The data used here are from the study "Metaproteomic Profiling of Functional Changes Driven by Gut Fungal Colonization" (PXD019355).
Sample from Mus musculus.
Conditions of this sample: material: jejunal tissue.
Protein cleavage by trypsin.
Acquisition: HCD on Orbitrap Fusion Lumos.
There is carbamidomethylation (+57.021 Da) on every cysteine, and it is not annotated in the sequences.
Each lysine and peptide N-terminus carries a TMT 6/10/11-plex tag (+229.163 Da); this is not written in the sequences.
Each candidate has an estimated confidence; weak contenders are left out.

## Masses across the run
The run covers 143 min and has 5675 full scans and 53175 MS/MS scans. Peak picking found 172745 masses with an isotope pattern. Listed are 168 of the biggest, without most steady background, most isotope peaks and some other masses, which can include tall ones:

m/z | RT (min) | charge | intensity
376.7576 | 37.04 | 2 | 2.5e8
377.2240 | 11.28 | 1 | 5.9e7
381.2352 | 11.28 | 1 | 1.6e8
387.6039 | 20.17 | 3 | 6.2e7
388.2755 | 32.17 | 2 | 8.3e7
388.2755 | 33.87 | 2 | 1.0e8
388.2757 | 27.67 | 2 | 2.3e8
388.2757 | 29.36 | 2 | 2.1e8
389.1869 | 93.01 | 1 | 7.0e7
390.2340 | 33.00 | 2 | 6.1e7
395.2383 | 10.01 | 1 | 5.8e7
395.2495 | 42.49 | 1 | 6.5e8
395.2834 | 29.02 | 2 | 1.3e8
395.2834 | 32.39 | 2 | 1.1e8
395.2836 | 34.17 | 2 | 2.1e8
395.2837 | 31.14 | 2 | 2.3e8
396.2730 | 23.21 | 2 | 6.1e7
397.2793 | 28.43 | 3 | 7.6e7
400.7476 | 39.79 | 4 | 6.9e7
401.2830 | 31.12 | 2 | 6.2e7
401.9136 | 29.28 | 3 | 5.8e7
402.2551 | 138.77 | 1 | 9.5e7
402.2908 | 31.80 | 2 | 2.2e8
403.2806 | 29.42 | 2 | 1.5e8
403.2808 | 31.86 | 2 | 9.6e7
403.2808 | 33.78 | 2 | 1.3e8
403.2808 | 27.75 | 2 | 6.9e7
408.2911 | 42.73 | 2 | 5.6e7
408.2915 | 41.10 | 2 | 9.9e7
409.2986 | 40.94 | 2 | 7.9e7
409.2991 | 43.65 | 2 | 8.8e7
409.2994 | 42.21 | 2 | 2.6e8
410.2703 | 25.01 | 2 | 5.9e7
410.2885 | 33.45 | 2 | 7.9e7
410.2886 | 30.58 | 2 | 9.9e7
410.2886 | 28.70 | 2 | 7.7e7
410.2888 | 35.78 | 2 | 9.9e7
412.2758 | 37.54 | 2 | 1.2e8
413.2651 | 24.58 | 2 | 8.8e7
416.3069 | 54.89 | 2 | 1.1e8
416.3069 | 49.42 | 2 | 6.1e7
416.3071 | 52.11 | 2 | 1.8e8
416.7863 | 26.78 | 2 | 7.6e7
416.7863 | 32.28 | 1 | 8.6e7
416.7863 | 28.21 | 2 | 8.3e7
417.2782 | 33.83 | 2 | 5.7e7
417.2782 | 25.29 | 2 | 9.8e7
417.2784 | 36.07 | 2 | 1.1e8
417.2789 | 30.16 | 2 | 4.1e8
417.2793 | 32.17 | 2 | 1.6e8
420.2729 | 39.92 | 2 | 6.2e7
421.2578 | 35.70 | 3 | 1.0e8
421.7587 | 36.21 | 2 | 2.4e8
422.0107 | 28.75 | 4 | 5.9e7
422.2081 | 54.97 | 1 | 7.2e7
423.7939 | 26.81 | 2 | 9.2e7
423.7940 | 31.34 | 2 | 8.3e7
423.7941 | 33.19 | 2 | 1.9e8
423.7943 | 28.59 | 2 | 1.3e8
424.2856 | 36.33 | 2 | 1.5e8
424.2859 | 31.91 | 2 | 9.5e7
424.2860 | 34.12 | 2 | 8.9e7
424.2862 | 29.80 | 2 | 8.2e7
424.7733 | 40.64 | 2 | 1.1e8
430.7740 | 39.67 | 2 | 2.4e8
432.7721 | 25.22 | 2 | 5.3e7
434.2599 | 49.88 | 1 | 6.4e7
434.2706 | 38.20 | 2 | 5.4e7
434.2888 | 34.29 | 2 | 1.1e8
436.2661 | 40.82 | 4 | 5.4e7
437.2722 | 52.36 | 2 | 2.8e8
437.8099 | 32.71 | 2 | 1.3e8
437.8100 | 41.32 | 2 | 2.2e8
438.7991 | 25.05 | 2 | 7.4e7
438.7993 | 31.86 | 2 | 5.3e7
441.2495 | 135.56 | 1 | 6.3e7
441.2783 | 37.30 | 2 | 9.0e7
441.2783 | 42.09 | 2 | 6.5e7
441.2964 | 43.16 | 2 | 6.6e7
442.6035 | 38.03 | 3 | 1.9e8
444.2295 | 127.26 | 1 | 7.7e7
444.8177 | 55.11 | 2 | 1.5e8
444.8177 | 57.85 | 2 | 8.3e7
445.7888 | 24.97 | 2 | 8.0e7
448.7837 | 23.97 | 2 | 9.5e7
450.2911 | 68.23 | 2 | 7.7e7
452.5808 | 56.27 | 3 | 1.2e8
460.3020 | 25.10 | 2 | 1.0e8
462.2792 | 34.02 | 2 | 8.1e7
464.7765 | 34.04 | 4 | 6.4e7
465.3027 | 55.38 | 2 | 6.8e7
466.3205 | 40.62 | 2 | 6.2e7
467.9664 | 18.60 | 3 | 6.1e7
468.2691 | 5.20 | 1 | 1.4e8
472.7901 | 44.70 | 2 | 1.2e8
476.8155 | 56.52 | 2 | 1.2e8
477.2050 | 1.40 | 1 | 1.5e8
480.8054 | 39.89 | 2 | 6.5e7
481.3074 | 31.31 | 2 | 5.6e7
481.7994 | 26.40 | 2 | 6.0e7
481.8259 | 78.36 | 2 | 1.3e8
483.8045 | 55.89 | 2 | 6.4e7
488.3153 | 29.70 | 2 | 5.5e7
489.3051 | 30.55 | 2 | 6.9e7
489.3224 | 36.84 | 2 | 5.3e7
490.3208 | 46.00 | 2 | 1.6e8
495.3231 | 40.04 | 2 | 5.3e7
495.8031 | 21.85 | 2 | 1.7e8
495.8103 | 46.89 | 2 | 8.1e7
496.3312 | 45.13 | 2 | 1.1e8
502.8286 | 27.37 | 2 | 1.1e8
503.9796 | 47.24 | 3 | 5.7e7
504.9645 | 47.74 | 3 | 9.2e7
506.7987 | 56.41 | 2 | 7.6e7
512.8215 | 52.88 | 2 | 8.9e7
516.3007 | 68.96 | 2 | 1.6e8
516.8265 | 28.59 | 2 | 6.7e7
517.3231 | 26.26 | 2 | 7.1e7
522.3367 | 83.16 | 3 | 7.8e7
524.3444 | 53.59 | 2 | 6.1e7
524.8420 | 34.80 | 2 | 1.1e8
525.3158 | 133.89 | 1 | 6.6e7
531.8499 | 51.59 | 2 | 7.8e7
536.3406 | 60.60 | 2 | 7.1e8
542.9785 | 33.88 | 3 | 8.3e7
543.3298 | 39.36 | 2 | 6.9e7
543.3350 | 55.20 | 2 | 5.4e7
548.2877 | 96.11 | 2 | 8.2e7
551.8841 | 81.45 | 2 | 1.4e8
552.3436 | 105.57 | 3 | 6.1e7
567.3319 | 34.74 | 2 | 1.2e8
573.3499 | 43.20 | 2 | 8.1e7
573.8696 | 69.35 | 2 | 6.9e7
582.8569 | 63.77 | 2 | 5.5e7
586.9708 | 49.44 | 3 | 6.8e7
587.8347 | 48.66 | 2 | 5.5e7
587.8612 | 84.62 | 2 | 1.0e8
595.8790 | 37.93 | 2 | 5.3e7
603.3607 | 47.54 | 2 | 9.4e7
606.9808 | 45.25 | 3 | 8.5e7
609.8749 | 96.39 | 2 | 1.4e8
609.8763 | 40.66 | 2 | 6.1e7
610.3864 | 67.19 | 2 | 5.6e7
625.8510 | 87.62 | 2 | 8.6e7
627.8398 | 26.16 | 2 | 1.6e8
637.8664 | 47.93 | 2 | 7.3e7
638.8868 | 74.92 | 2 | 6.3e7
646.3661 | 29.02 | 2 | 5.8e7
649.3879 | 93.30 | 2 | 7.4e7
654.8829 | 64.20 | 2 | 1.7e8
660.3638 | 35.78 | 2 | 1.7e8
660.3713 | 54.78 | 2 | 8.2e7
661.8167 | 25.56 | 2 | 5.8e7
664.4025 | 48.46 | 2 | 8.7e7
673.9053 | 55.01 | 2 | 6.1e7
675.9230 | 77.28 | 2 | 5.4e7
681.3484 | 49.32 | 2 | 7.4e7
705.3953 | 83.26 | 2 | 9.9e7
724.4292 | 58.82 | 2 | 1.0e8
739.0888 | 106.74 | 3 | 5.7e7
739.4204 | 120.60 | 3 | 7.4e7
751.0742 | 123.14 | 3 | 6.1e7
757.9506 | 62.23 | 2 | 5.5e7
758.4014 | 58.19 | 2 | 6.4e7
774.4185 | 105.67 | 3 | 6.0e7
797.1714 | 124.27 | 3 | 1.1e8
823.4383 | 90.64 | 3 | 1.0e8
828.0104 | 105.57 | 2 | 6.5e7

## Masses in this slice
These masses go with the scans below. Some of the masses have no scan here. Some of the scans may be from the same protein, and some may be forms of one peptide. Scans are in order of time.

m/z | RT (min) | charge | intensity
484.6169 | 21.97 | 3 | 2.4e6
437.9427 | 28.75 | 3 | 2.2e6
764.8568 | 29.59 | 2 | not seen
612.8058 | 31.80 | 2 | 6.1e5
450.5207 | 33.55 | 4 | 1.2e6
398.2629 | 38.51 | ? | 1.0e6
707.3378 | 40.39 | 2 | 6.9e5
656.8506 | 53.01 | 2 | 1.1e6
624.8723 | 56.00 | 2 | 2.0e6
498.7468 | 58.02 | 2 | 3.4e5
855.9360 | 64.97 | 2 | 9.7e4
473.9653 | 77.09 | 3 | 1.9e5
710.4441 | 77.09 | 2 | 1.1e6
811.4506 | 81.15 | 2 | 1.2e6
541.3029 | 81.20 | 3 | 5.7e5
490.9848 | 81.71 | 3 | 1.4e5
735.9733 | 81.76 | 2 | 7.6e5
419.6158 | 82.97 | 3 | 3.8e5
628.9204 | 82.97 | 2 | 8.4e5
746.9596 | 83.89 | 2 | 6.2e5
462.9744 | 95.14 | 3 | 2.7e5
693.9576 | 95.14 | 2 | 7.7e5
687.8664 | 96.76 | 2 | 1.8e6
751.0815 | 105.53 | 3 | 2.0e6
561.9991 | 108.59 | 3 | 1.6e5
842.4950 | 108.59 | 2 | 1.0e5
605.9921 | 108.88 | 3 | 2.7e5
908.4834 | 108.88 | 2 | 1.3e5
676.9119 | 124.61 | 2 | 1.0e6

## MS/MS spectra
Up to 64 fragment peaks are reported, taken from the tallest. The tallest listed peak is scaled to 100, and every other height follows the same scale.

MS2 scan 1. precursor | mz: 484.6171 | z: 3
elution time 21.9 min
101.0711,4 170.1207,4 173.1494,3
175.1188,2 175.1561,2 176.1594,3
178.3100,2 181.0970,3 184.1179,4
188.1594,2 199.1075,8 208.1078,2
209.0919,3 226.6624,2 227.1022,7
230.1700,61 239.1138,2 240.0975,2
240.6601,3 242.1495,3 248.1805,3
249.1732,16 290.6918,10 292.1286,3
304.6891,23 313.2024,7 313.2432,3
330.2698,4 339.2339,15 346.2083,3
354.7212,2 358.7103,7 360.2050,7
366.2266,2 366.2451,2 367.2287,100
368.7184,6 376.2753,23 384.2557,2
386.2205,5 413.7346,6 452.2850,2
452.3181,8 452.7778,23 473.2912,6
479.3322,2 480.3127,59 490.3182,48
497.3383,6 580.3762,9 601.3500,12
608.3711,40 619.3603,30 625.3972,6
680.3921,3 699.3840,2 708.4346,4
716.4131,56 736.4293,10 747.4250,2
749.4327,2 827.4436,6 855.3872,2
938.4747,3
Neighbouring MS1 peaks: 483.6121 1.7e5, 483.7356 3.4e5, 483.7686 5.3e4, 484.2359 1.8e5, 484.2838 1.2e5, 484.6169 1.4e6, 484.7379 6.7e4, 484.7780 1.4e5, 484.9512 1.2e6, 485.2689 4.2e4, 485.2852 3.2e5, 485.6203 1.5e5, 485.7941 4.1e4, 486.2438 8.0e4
Peak annotations:
101.0711,imm. Q
184.1179,b1++
199.1075,internal PE-CO
209.0919,internal PE-H2O
227.1022,internal PE
230.1700,cleaved tag
240.6601,b2++
242.1495,internal LQ
304.6891,b3++
339.2339,a1+
358.7103,y4++
360.2050,b4-NH3++
367.2287,b1+
368.7184,b4++
376.2753,y1+
413.7346,y5-H2O++
452.3181,a2+
473.2912,y2-NH3+
480.3127,b2+
490.3182,y2+
580.3762,a3+
601.3500,y3-H2O+
608.3711,b3+
619.3603,y3+
699.3840,y4-NH3+
708.4346,a4+
716.4131,y4+
736.4293,b4+
827.4436,y5-NH3+
First choice: HLQQPENK
Match probability: 99%

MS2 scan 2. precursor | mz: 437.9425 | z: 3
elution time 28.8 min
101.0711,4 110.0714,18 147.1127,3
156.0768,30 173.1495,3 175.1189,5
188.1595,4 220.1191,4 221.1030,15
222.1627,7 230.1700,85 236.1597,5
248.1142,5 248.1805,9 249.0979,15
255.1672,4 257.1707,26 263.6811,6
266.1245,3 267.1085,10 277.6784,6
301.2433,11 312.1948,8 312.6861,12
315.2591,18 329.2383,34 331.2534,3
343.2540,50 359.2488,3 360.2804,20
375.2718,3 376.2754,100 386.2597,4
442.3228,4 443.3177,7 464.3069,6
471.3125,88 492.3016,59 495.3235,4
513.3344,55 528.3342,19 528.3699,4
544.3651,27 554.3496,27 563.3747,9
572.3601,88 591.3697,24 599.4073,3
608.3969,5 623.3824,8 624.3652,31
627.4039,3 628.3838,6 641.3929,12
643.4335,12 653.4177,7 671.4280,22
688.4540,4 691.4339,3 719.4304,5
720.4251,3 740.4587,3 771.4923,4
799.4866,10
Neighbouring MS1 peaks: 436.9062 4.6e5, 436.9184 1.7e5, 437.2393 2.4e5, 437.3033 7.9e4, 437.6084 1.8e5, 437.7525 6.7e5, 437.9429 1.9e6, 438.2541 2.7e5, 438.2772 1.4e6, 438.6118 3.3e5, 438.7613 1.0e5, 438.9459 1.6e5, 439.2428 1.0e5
Peak annotations:
101.0711,imm. Q
110.0714,imm. H
230.1700,cleaved tag
257.1707,y2++
266.1245,internal QH
312.6861,y3-NH3++
315.2591,a1+
343.2540,b1+
359.2488,y1-NH3+
376.2754,y1+
443.3177,a2+
471.3125,b2+
495.3235,y2-H2O+
513.3344,y2+
544.3651,a3+
554.3496,b3-H2O+
572.3601,b3+
623.3824,y3-H2O+
624.3652,y3-NH3+
641.3929,y3+
643.4335,a4+
653.4177,b4-H2O+
671.4280,b4+
740.4587,y4+
771.4923,a5+
799.4866,b5+
First choice: IQTVQHK
Match probability: 99%

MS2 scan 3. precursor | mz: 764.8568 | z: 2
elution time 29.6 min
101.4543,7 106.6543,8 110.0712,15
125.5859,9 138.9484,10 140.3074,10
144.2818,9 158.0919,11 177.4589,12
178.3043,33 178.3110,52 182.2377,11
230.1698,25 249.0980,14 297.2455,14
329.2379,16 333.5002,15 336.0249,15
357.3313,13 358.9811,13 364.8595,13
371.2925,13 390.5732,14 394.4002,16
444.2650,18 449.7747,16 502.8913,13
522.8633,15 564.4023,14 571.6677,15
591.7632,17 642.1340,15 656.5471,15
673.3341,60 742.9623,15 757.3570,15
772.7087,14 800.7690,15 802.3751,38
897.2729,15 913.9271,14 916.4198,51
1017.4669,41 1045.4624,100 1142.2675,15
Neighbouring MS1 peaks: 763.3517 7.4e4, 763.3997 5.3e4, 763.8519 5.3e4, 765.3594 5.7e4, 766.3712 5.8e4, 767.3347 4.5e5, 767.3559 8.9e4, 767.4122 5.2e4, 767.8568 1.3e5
Peak annotations: none made
First choice: unknown

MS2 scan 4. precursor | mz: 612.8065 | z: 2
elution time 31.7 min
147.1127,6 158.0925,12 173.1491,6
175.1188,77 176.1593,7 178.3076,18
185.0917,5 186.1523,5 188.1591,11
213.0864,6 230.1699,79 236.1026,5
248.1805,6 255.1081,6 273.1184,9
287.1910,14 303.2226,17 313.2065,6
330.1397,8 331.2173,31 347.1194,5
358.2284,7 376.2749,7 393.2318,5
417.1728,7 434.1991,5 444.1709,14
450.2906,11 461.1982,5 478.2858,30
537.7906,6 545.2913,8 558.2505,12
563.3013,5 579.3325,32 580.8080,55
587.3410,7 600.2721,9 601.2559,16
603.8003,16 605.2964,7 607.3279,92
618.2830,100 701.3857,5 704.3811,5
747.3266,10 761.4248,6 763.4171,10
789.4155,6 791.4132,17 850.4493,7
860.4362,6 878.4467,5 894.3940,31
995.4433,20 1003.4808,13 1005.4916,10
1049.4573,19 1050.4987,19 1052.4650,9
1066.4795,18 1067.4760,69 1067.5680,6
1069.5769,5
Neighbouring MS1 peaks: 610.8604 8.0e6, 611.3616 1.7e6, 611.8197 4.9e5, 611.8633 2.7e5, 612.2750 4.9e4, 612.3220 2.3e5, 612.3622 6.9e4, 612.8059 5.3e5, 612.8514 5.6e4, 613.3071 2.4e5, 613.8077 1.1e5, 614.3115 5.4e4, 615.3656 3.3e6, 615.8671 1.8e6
Peak annotations:
158.0925,y1-NH3+
175.1188,y1+
185.0917,internal PS
230.1699,cleaved tag
273.1184,y2-NH3+
303.2226,a1+
330.1397,y3-NH3+
331.2173,b1+
347.1194,internal SSGD
417.1728,y4-NH3+
434.1991,y4+
444.1709,internal PSSGD
450.2906,a2+
478.2858,b2+
579.3325,a3+
600.2721,y6-H2O+
601.2559,y6-NH3+
603.8003,precursor-H2O++
607.3279,b3+
618.2830,y6+
704.3811,b4+
747.3266,y7+
763.4171,a5+
791.4132,b5+
850.4493,a6+
860.4362,b6-H2O+
878.4467,b6+
894.3940,y8+
1050.4987,b8+
First choice: TFEPSSGDR
Match probability: 99%

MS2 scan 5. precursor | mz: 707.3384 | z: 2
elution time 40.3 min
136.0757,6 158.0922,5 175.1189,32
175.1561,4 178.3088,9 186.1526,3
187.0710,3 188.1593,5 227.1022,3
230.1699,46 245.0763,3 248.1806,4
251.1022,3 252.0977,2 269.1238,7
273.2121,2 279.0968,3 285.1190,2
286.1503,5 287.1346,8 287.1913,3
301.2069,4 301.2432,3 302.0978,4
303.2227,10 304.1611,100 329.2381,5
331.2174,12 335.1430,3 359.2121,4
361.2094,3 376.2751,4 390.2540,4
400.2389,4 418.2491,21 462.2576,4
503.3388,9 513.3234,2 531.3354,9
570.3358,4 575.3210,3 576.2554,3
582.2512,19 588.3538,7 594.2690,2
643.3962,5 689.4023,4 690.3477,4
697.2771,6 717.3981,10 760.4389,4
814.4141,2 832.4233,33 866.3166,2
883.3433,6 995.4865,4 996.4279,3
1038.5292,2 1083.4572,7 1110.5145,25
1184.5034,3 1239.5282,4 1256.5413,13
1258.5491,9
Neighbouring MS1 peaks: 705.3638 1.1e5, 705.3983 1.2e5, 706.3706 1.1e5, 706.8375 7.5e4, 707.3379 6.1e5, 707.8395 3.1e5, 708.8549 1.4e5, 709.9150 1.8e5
Peak annotations:
136.0757,imm. Y
158.0922,y1-NH3+
175.1189,y1+
187.0710,internal GE
230.1699,cleaved tag
245.0763,internal ED
251.1022,internal DY-CO
279.0968,internal DY
286.1503,y2-H2O+
287.1346,y2-NH3+
302.0978,internal GED
303.2227,a1+
304.1611,y2+
331.2174,b1+
390.2540,a2+
400.2389,b2-H2O+
418.2491,b2+
503.3388,a3+
513.3234,b3-H2O+
531.3354,b3+
582.2512,y4+
588.3538,b4+
689.4023,a5+
697.2771,y5+
717.3981,b5+
814.4141,b6-H2O+
832.4233,b6+
866.3166,y7-NH3+
883.3433,y7+
995.4865,b7+
996.4279,y8+
1083.4572,y9+
1110.5145,b8+
First choice: TSIGEDYDER
Match probability: 99%

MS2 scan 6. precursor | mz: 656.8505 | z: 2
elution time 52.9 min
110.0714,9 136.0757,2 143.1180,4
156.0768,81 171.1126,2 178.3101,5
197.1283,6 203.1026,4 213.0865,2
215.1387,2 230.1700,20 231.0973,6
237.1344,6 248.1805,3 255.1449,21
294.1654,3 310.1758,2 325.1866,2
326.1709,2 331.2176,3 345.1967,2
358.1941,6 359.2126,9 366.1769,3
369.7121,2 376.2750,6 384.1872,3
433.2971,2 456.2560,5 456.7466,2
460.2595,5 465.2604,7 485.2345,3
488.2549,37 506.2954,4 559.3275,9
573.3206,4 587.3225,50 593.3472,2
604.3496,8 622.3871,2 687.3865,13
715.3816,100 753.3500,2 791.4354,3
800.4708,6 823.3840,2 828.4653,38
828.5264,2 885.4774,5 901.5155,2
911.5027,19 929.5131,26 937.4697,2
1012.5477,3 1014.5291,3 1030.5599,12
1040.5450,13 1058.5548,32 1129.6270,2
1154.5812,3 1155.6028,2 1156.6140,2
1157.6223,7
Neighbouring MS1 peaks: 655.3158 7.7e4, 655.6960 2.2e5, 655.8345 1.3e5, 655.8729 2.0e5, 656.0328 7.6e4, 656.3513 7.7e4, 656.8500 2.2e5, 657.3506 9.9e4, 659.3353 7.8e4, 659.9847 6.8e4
Peak annotations:
110.0714,imm. H
156.0768,y1+
197.1283,internal IT-H2O
203.1026,internal TE-CO
213.0865,internal TE-H2O
215.1387,internal IT
230.1700,cleaved tag
231.0973,internal TE
237.1344,y2-H2O+
255.1449,y2+
331.2176,a1+
359.2126,b1+
366.1769,y3-H2O+
384.1872,y3+
460.2595,a2+
485.2345,y4+
488.2549,b2+
559.3275,a3+
587.3225,b3+
687.3865,a4+
715.3816,b4+
800.4708,a5+
828.4653,b5+
901.5155,a6+
911.5027,b6-H2O+
929.5131,b6+
937.4697,y8-NH3+
1030.5599,a7+
1040.5450,b7-H2O+
1058.5548,b7+
1129.6270,a8+
1157.6223,b8+
First choice: EEVQITEVH
Match probability: 99%

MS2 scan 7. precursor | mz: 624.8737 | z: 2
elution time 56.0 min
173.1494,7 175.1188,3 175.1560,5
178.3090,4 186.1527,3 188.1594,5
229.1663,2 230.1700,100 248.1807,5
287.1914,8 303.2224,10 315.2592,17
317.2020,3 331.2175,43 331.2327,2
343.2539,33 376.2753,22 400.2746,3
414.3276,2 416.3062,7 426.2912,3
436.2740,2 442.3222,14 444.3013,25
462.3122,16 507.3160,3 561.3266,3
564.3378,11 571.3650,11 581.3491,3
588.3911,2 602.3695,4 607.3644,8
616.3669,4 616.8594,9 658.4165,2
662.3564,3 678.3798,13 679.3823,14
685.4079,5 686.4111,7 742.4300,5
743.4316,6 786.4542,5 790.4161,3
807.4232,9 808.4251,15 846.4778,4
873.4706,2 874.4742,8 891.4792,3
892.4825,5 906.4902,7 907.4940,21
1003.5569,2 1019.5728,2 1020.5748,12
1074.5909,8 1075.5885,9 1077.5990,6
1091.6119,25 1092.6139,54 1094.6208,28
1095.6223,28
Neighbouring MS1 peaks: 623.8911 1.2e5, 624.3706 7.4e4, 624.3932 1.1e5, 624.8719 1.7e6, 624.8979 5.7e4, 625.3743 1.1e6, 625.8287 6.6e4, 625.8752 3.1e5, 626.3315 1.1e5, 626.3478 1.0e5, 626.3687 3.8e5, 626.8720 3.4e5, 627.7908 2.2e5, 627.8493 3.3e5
Peak annotations:
230.1700,cleaved tag
315.2592,a1+
343.2539,b1+
376.2753,y1+
414.3276,a2+
442.3222,b2+
507.3160,y2+
564.3378,y3+
571.3650,b3+
678.3798,y4+
685.4079,b4+
742.4300,b5+
807.4232,y5+
873.4706,b6+
906.4902,y6+
First choice: LVENGMK
Match probability: 99%

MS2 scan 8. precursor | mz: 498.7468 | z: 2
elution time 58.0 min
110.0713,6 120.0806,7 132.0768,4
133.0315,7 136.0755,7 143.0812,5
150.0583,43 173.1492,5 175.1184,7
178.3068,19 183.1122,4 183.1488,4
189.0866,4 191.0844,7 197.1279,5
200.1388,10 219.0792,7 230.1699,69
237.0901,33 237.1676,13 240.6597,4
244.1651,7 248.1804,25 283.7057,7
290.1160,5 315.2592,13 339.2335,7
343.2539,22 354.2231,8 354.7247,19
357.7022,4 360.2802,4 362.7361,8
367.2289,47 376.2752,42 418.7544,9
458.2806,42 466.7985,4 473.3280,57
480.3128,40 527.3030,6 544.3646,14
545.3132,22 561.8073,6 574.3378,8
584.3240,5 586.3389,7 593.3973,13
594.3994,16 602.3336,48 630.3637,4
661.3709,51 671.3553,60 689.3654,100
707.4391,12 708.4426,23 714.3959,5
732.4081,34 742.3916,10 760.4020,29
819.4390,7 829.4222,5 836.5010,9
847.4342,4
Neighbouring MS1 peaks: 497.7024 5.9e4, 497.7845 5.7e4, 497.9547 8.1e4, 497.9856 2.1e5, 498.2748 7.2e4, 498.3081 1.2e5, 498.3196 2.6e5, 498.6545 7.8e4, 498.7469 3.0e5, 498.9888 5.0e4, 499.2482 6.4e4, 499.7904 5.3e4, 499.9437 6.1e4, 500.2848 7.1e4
Peak annotations:
150.0583,y1+
219.0792,y2-H2O+
230.1699,cleaved tag
237.0901,y2+
290.1160,y3-H2O+
315.2592,a1+
343.2539,b1+
458.2806,b2+
527.3030,b3-H2O+
545.3132,b3+
574.3378,a4+
584.3240,b4-H2O+
602.3336,b4+
661.3709,a5+
671.3553,b5-H2O+
689.3654,b5+
732.4081,a6+
742.3916,b6-H2O+
760.4020,b6+
819.4390,a7+
829.4222,b7-H2O+
847.4342,b7+
First choice: LDSGSASM
Match probability: 99%

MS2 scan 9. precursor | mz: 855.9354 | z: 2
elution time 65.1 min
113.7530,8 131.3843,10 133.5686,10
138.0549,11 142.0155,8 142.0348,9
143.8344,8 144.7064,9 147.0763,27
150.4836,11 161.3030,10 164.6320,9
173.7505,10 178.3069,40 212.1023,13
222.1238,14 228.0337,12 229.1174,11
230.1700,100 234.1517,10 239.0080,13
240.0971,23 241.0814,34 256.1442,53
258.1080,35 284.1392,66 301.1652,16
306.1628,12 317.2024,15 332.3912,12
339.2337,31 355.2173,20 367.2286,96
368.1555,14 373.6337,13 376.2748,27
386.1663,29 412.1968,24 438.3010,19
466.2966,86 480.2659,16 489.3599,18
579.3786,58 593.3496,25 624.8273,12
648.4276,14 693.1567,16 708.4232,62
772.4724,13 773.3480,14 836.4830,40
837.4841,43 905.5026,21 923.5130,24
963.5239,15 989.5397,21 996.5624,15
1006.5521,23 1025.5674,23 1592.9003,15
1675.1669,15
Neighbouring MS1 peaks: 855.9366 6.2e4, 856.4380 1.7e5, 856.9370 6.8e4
Peak annotations:
147.0763,y1+
230.1700,cleaved tag
258.1080,y2-H2O+
339.2337,a1+
367.2286,b1+
386.1663,y3-H2O+
412.1968,internal PWQ
438.3010,a2+
466.2966,b2+
579.3786,b3+
708.4232,b4+
836.4830,b5+
837.4841,b5+ isotope
905.5026,b6-H2O+
923.5130,b6+
1006.5521,b7-H2O+
First choice: HVLEQSTPWQEQ
Match probability: 99%

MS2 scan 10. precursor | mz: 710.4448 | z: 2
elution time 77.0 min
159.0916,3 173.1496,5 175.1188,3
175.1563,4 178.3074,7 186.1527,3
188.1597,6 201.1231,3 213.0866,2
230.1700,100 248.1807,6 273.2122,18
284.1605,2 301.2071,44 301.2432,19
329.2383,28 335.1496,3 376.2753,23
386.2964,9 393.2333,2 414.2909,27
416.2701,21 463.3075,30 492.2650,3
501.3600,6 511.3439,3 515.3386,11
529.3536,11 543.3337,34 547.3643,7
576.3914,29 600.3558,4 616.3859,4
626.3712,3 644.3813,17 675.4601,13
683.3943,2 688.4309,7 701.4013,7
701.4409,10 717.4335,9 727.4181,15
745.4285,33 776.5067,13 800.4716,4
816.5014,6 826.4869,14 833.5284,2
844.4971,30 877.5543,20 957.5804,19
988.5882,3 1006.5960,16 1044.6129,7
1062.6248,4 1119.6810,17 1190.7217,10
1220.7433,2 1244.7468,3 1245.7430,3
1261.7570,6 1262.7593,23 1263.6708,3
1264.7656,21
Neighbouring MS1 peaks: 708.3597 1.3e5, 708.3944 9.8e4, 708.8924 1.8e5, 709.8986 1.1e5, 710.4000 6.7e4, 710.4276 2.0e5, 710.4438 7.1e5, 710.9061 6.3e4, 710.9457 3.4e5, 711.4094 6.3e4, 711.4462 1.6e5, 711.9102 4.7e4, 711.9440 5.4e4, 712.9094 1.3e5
Peak annotations:
201.1231,internal TV
230.1700,cleaved tag
273.2122,a1+
301.2071,b1+
376.2753,y1+
386.2964,a2+
414.2909,b2+
463.3075,y2+
515.3386,a3+
543.3337,b3+
576.3914,y3+
616.3859,a4+
626.3712,b4-H2O+
644.3813,b4+
675.4601,y4+
701.4409,precursor-H2O++
717.4335,a5+
727.4181,b5-H2O+
745.4285,b5+
776.5067,y5+
816.5014,a6+
826.4869,b6-H2O+
844.4971,b6+
877.5543,y6+
957.5804,b7+
988.5882,y7-H2O+
1006.5960,y7+
1044.6129,b8+
1119.6810,y8+
First choice: ALETTVLSK
Match probability: 99%

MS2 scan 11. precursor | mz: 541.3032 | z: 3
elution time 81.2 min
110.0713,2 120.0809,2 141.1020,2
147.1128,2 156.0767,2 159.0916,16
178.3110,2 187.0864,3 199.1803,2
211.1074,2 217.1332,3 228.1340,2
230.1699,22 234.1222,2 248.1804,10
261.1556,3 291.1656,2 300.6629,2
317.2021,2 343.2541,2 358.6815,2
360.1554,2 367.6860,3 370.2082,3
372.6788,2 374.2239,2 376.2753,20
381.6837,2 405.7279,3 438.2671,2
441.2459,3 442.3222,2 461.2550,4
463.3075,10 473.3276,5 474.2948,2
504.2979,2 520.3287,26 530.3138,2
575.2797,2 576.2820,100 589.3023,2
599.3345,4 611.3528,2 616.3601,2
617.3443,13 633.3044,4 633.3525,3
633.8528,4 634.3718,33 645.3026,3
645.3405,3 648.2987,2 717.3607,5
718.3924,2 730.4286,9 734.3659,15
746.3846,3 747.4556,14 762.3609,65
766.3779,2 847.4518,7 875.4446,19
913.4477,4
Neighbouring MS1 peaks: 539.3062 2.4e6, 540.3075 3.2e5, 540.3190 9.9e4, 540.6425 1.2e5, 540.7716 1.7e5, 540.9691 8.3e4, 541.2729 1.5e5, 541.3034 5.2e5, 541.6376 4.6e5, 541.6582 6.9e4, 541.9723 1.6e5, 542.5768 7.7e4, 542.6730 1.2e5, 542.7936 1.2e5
Peak annotations:
159.0916,imm. W
228.1340,internal LN
230.1699,cleaved tag
317.2021,b1+
374.2239,b2+
376.2753,y1+
461.2550,b3+
463.3075,y2+
520.3287,y3+
576.2820,b4+
616.3601,y4-H2O+
617.3443,y4-NH3+
634.3718,y4+
730.4286,y5-NH3+
734.3659,a5+
747.4556,y5+
762.3609,b5+
847.4518,a6+
875.4446,b6+
First choice: SGSDWILNGSK
Match probability: 99%

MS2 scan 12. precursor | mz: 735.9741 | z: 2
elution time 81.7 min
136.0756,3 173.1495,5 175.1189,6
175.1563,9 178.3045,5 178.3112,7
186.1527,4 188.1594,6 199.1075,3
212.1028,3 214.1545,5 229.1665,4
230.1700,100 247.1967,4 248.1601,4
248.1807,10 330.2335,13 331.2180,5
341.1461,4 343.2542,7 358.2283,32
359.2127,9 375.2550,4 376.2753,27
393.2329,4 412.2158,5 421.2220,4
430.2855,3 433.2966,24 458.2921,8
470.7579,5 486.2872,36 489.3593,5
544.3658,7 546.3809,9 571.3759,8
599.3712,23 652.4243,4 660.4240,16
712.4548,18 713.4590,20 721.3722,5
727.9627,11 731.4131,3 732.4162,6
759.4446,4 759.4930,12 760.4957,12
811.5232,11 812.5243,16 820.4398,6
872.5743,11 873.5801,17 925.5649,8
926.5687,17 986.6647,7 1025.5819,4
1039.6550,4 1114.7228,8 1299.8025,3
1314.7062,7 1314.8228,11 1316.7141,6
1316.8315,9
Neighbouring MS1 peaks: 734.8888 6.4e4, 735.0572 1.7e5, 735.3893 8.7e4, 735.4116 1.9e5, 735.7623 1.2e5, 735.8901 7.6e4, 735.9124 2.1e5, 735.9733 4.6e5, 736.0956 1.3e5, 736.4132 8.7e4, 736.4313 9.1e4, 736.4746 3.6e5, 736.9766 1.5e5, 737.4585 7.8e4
Peak annotations:
230.1700,cleaved tag
330.2335,a1+
358.2283,b1+
376.2753,y1+
433.2966,y2+
458.2921,a2+
486.2872,b2+
546.3809,y3+
571.3759,a3+
599.3712,b3+
660.4240,y4+
712.4548,b4+
759.4930,y5+
811.5232,b5+
872.5743,y6+
925.5649,b6+
First choice: QQILVNIGK
Match probability: 99%

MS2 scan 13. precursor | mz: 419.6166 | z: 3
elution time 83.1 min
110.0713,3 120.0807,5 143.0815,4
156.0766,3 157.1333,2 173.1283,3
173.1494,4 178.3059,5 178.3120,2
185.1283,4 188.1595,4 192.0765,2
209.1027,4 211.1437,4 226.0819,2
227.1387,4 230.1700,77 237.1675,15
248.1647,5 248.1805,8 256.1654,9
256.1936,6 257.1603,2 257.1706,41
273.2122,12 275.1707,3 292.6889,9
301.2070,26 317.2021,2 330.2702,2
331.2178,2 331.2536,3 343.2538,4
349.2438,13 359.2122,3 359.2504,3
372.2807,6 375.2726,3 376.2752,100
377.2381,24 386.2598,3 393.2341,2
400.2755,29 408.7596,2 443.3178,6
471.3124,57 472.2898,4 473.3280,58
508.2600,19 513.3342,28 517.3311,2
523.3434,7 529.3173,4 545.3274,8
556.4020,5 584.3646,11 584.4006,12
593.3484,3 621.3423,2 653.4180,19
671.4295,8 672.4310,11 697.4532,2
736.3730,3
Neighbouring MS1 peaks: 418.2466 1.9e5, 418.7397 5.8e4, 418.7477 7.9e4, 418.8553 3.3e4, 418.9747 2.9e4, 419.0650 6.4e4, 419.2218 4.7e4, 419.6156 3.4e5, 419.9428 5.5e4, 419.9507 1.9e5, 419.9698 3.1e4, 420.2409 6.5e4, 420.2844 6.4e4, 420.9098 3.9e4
Peak annotations:
157.1333,internal AI-CO
185.1283,internal AI
211.1437,internal LP
230.1700,cleaved tag
237.1675,y2++
273.2122,a1+
301.2070,b1+
359.2504,y1-NH3+
372.2807,a2+
376.2752,y1+
400.2755,b2+
443.3178,a3+
471.3124,b3+
473.3280,y2+
556.4020,a4+
584.4006,b4+
653.4180,b5-H2O+
671.4295,b5+
First choice: AVAISLPK
Match probability: 95%

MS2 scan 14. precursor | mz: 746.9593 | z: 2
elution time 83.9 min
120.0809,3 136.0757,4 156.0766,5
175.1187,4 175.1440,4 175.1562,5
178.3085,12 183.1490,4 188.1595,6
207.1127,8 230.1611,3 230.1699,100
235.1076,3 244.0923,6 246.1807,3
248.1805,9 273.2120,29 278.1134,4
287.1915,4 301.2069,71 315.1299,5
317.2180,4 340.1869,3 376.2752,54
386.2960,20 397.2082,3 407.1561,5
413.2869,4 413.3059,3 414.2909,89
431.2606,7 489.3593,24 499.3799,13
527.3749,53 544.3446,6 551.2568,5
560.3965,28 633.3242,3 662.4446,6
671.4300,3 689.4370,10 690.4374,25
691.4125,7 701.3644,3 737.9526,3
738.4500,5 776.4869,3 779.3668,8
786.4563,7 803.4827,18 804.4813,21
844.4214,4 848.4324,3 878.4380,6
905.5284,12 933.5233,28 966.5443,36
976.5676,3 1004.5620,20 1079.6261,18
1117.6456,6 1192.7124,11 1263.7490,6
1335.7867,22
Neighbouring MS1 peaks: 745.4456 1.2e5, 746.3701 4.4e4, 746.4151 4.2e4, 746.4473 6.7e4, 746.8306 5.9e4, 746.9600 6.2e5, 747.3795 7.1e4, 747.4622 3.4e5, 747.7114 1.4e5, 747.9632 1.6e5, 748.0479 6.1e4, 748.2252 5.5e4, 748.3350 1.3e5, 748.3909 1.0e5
Peak annotations:
120.0809,imm. F
230.1699,cleaved tag
273.2120,a1+
301.2069,b1+
376.2752,y1+
386.2960,a2+
407.1561,internal DSGF
414.2909,b2+
489.3593,y2+
499.3799,a3+
527.3749,b3+
560.3965,y3+
690.4374,y4-NH3+
737.9526,precursor-H2O++
738.4500,precursor-NH3++
786.4563,b6+
905.5284,a7+
933.5233,b7+
966.5443,y7+
976.5676,a8+
1004.5620,b8+
1079.6261,y8+
1117.6456,b9+
1192.7124,y9+
First choice: ALIDSGFAIK
Match probability: 99%

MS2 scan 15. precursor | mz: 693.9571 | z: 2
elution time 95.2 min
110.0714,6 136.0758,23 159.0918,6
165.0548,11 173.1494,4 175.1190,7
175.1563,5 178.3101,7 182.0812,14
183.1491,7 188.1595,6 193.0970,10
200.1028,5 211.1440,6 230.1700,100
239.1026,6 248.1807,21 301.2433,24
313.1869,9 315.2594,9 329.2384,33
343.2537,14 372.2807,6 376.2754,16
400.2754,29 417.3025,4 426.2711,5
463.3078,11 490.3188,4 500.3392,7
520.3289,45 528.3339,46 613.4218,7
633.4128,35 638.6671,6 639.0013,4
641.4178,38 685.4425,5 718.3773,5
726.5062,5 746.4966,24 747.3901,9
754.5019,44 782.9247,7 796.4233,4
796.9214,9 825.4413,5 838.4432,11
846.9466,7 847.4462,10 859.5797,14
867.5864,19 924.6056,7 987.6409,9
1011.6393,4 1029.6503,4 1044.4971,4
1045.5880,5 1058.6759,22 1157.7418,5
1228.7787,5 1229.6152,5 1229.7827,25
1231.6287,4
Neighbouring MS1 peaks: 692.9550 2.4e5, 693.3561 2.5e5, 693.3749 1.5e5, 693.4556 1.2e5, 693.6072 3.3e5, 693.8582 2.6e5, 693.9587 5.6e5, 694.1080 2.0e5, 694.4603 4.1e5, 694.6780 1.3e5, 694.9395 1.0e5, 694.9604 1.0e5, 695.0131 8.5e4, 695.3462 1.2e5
Peak annotations:
200.1028,internal AQ
230.1700,cleaved tag
301.2433,a1+
313.1869,internal AQL
329.2384,b1+
372.2807,a2+
376.2754,y1+
400.2754,b2+
426.2711,internal AQLL
463.3078,y2+
500.3392,a3+
520.3289,y3+
528.3339,b3+
613.4218,a4+
633.4128,y4+
641.4178,b4+
685.4425,precursor-NH3++
726.5062,a5+
746.4966,y5+
754.5019,b5+
859.5797,y6+
867.5864,b6+
924.6056,b7+
987.6409,y7+
1011.6393,b8+
1058.6759,y8+
First choice: VAQLLIGSK
Match probability: 99%

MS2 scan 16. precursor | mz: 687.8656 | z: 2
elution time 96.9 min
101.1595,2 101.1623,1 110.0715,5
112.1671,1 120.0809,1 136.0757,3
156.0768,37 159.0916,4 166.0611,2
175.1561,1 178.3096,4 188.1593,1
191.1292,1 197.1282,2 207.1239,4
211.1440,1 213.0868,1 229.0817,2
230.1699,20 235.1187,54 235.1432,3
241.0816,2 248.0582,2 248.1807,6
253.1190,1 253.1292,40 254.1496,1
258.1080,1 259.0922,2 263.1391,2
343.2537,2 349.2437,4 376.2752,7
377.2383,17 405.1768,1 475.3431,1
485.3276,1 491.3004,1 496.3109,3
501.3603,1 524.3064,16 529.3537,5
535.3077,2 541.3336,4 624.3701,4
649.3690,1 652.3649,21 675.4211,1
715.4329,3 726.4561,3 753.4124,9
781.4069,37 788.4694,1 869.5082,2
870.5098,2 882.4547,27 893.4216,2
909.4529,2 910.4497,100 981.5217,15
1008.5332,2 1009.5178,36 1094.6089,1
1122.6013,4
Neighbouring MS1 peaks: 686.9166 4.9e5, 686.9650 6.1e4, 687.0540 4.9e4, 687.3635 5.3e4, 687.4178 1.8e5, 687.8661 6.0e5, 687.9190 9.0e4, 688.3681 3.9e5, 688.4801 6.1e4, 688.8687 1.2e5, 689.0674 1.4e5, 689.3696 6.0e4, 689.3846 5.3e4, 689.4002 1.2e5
Peak annotations:
110.0715,imm. H
120.0809,imm. F
156.0768,y1+
211.1440,internal IP
230.1699,cleaved tag
235.1187,y2-H2O+
241.0816,internal EE-H2O
253.1292,y2+
258.1080,internal QE
259.0922,internal EE
349.2437,a1+
377.2383,b1+
405.1768,internal FQE
496.3109,a2+
524.3064,b2+
624.3701,a3+
652.3649,b3+
753.4124,a4+
781.4069,b4+
882.4547,a5+
893.4216,b5-NH3+
910.4497,b5+
981.5217,a6+
1009.5178,b6+
1094.6089,a7+
1122.6013,b7+
First choice: FFQEEVIPH
Match probability: 99%

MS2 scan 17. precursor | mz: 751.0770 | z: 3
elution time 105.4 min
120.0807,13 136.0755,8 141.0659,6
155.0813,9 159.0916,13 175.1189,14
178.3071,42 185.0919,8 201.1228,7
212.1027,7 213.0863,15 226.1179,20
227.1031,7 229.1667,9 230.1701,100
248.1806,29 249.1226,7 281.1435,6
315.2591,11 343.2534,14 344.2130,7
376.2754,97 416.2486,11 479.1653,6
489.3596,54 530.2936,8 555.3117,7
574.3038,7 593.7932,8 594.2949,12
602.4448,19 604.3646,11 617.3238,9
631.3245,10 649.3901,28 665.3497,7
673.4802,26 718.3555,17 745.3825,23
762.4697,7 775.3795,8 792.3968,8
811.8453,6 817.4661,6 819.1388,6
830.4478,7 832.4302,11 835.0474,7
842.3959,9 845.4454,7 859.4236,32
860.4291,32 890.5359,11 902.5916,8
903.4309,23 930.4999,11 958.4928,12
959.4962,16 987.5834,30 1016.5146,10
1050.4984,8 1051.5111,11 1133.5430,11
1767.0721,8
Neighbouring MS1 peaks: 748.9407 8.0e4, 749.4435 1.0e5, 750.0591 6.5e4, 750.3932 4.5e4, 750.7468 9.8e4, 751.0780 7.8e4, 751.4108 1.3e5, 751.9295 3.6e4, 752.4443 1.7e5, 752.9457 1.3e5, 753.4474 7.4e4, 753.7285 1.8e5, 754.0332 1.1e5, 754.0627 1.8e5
Peak annotations:
120.0807,imm. F
226.1179,internal PGA
230.1701,cleaved tag
376.2754,y1+
489.3596,y2+
574.3038,b3+
631.3245,b4+
649.3901,y3+
718.3555,b5+
762.4697,y4+
775.3795,b6+
890.5359,y6+
903.4309,b7+
959.4962,y16-NH3++
987.5834,y7+
1050.4984,b8+
1133.5430,b9-H2O+
First choice: SQEGSGQFTLPGALCLK
Match probability: 99%

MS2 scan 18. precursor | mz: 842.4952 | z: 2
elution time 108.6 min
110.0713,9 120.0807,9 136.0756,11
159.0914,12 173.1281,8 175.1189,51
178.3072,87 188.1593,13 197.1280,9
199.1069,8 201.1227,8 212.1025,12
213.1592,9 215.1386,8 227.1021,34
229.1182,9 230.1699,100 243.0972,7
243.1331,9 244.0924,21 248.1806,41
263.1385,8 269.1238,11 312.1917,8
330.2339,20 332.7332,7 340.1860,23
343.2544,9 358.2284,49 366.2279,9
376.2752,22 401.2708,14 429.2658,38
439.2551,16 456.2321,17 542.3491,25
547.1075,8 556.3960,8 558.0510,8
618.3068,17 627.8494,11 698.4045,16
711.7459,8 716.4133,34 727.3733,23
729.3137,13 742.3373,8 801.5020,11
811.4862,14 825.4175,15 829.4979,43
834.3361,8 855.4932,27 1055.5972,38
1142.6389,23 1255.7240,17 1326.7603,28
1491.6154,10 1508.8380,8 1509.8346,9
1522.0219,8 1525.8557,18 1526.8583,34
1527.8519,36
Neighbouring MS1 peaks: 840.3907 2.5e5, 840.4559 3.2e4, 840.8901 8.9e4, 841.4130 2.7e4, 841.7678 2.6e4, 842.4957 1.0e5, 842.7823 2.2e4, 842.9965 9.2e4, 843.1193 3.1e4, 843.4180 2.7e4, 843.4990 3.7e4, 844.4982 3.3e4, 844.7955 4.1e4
Peak annotations:
175.1189,y1+
230.1699,cleaved tag
330.2339,a1+
340.1860,internal LPE
358.2284,b1+
401.2708,a2+
429.2658,b2+
439.2551,internal PEIV
542.3491,b3+
698.4045,b5-H2O+
716.4133,b5+
801.5020,a6+
811.4862,b6-H2O+
829.4979,b6+
855.4932,y7+
1055.5972,b8+
1142.6389,y10+
1255.7240,y11+
1326.7603,y12+
First choice: QALSSLPEIVLER
Match probability: 99%

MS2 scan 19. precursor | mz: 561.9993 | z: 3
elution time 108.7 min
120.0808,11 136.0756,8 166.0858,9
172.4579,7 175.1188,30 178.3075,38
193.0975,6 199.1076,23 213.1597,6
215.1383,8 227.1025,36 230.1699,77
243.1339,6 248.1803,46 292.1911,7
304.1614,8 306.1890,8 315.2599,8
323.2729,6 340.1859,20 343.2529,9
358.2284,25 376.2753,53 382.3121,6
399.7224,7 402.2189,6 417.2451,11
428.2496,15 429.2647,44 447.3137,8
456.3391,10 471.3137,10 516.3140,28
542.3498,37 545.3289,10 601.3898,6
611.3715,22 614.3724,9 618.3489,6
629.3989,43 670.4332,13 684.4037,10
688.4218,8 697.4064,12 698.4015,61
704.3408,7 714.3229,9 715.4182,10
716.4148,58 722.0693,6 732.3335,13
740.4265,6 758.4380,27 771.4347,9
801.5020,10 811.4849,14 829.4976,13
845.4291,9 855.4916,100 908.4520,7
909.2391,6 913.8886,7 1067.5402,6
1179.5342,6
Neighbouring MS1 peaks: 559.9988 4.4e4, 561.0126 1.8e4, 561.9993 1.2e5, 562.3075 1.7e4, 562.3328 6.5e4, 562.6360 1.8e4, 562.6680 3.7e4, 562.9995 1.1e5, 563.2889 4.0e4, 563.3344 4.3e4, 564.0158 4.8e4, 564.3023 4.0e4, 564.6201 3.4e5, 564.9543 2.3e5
Same neutral mass as scan 18, in a different charge state and at about the same time. Shared peaks include scan 18's b1+, b2+, b3+, b5+, b6+, y1+ and y7+.
Peak annotations:
175.1188,y1+
199.1076,internal PE-CO
213.1597,internal IV
215.1383,internal EI-CO
227.1025,internal PE
230.1699,cleaved tag
243.1339,internal EI
304.1614,y2+
340.1859,internal LPE
358.2284,b1+
417.2451,y3+
428.2496,y7++
429.2647,b2+
516.3140,y4+
542.3498,b3+
611.3715,b4-H2O+
629.3989,y5+
688.4218,a5+
698.4015,b5-H2O+
716.4148,b5+
740.4265,y6-H2O+
758.4380,y6+
801.5020,a6+
811.4849,b6-H2O+
829.4976,b6+
855.4916,y7+
First choice: QALSSLPEIVLER
Match probability: 99%

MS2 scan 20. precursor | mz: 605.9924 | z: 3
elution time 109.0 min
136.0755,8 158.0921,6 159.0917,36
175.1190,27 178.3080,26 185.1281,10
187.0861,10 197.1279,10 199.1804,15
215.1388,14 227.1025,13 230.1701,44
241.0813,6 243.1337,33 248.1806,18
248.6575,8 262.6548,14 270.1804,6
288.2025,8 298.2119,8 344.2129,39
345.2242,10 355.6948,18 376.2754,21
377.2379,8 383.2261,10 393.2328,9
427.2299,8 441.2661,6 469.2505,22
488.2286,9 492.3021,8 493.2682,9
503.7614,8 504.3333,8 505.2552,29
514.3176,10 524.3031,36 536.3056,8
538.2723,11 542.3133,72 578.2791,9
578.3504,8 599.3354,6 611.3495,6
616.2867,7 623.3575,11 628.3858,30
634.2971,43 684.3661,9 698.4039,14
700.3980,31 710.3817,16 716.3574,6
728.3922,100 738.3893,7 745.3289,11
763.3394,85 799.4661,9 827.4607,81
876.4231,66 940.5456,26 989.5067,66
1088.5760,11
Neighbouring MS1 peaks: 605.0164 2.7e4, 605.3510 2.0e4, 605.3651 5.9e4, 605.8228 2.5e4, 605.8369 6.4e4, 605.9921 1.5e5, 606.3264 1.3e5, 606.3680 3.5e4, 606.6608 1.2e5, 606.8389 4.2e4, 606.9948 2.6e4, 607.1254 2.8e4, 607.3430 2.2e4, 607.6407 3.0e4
Peak annotations:
158.0921,y1-NH3+
159.0917,imm. W
175.1190,y1+
215.1388,internal LE-CO
230.1701,cleaved tag
243.1337,internal LE
288.2025,y2+
344.2129,b1+
345.2242,y3+
441.2661,b2+
488.2286,y4-NH3+
505.2552,y4+
514.3176,a3+
524.3031,b3-H2O+
542.3133,b3+
616.2867,y5-H2O+
634.2971,y5+
700.3980,a4+
710.3817,b4-H2O+
728.3922,b4+
745.3289,y6-H2O+
763.3394,y6+
799.4661,a5+
827.4607,b5+
876.4231,y7+
940.5456,b6+
989.5067,y8+
1088.5760,y9+
First choice: NPTWVLLEECGLR
Match probability: 99%

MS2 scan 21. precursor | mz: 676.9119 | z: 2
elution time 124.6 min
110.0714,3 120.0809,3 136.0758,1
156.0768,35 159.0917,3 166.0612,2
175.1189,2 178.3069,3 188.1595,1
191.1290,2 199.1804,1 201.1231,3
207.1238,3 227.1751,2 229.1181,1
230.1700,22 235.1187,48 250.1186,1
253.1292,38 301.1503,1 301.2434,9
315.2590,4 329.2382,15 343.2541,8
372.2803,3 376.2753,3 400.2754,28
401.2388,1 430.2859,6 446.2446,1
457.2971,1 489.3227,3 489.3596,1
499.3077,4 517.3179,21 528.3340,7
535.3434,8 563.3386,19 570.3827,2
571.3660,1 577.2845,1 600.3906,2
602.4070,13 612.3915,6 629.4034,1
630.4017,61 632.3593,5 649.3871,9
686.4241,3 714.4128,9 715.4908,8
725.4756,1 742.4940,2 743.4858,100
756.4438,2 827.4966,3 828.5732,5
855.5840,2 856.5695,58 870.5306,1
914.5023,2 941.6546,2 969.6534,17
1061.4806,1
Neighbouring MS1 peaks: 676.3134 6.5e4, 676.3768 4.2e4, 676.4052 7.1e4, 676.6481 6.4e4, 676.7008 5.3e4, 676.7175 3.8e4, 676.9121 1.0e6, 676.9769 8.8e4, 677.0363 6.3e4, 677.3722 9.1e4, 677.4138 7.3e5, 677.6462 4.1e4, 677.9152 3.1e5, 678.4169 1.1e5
Peak annotations:
110.0714,imm. H
156.0768,y1+
199.1804,internal LI-CO
201.1231,internal SL
227.1751,internal LI
230.1700,cleaved tag
235.1187,y2-H2O+
253.1292,y2+
315.2590,a1+
343.2541,b1+
401.2388,internal SSLI
430.2859,b2+
489.3227,a3+
499.3077,b3-H2O+
517.3179,b3+
602.4070,a4+
612.3915,b4-H2O+
630.4017,b4+
715.4908,a5+
725.4756,b5-H2O+
743.4858,b5+
828.5732,a6+
856.5695,b6+
941.6546,a7+
969.6534,b7+
First choice: LSSLIILMPH
Match probability: 99%

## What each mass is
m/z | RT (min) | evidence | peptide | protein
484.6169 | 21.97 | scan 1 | HLQQPENK | Gsdmd
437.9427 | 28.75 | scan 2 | IQTVQHK | Acadl
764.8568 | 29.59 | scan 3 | unlabelled | -
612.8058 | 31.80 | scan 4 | TFEPSSGDR | Gsdmd
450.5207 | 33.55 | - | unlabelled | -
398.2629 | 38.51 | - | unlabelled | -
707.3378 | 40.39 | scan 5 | TSIGEDYDER | Phb1
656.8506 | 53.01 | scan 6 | EEVQITEVH | Gsdmd
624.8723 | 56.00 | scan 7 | LVENGMK | Acadl
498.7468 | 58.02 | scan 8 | LDSGSASM | Acadl
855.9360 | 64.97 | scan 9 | HVLEQSTPWQEQ | Gsdmd
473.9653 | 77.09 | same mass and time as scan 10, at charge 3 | ALETTVLSK | Gsdmd
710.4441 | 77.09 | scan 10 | ALETTVLSK | Gsdmd
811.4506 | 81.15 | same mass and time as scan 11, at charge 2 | SGSDWILNGSK | Acadl
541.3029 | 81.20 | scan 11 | SGSDWILNGSK | Acadl
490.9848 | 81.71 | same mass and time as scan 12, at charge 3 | QQILVNIGK | Gsdmd
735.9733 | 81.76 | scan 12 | QQILVNIGK | Gsdmd
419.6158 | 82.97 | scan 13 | AVAISLPK | Serpinh1
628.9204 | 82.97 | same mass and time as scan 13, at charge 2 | AVAISLPK | Serpinh1
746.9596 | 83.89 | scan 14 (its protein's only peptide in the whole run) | ALIDSGFAIK | Tdrd1 (rests on one peptide)
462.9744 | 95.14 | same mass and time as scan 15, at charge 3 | VAQLLIGSK | Gsdmd
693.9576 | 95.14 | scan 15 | VAQLLIGSK | Gsdmd
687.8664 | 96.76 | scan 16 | FFQEEVIPH | Acadl
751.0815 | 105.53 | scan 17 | SQEGSGQFTLPGALCLK | Gsdmd
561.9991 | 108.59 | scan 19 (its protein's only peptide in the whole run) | QALSSLPEIVLER | Nlrp6 (rests on one peptide)
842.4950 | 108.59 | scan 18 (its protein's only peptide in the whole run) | QALSSLPEIVLER | Nlrp6 (rests on one peptide)
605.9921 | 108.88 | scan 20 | NPTWVLLEECGLR | Gsdmd
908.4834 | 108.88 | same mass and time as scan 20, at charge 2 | NPTWVLLEECGLR | Gsdmd
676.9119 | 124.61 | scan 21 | LSSLIILMPH | Serpinh1

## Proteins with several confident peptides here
- Scans 1, 4, 6, 9, 10, 12, 15, 17 and 20: 9 peptides of Gasdermin-D (Gsdmd, Q9D8T2). These scans cover residues 139-146, 169-194, 219-227, 240-248, 312-320, 395-403, 410-421 and 439-451 of its 487 residues.
- Scans 2, 7, 8, 11 and 16: 5 peptides of Long-chain specific acyl-CoA dehydrogenase, mitochondrial (Acadl, P51174). These scans cover residues 67-75, 191-201, 234-240, 327-333 and 360-367 of its 430 residues.
- Scans 13 and 21: 2 peptides of Serpin H1 (Serpinh1, P19324). These scans cover residues 263-272 and 300-307 of its 417 residues.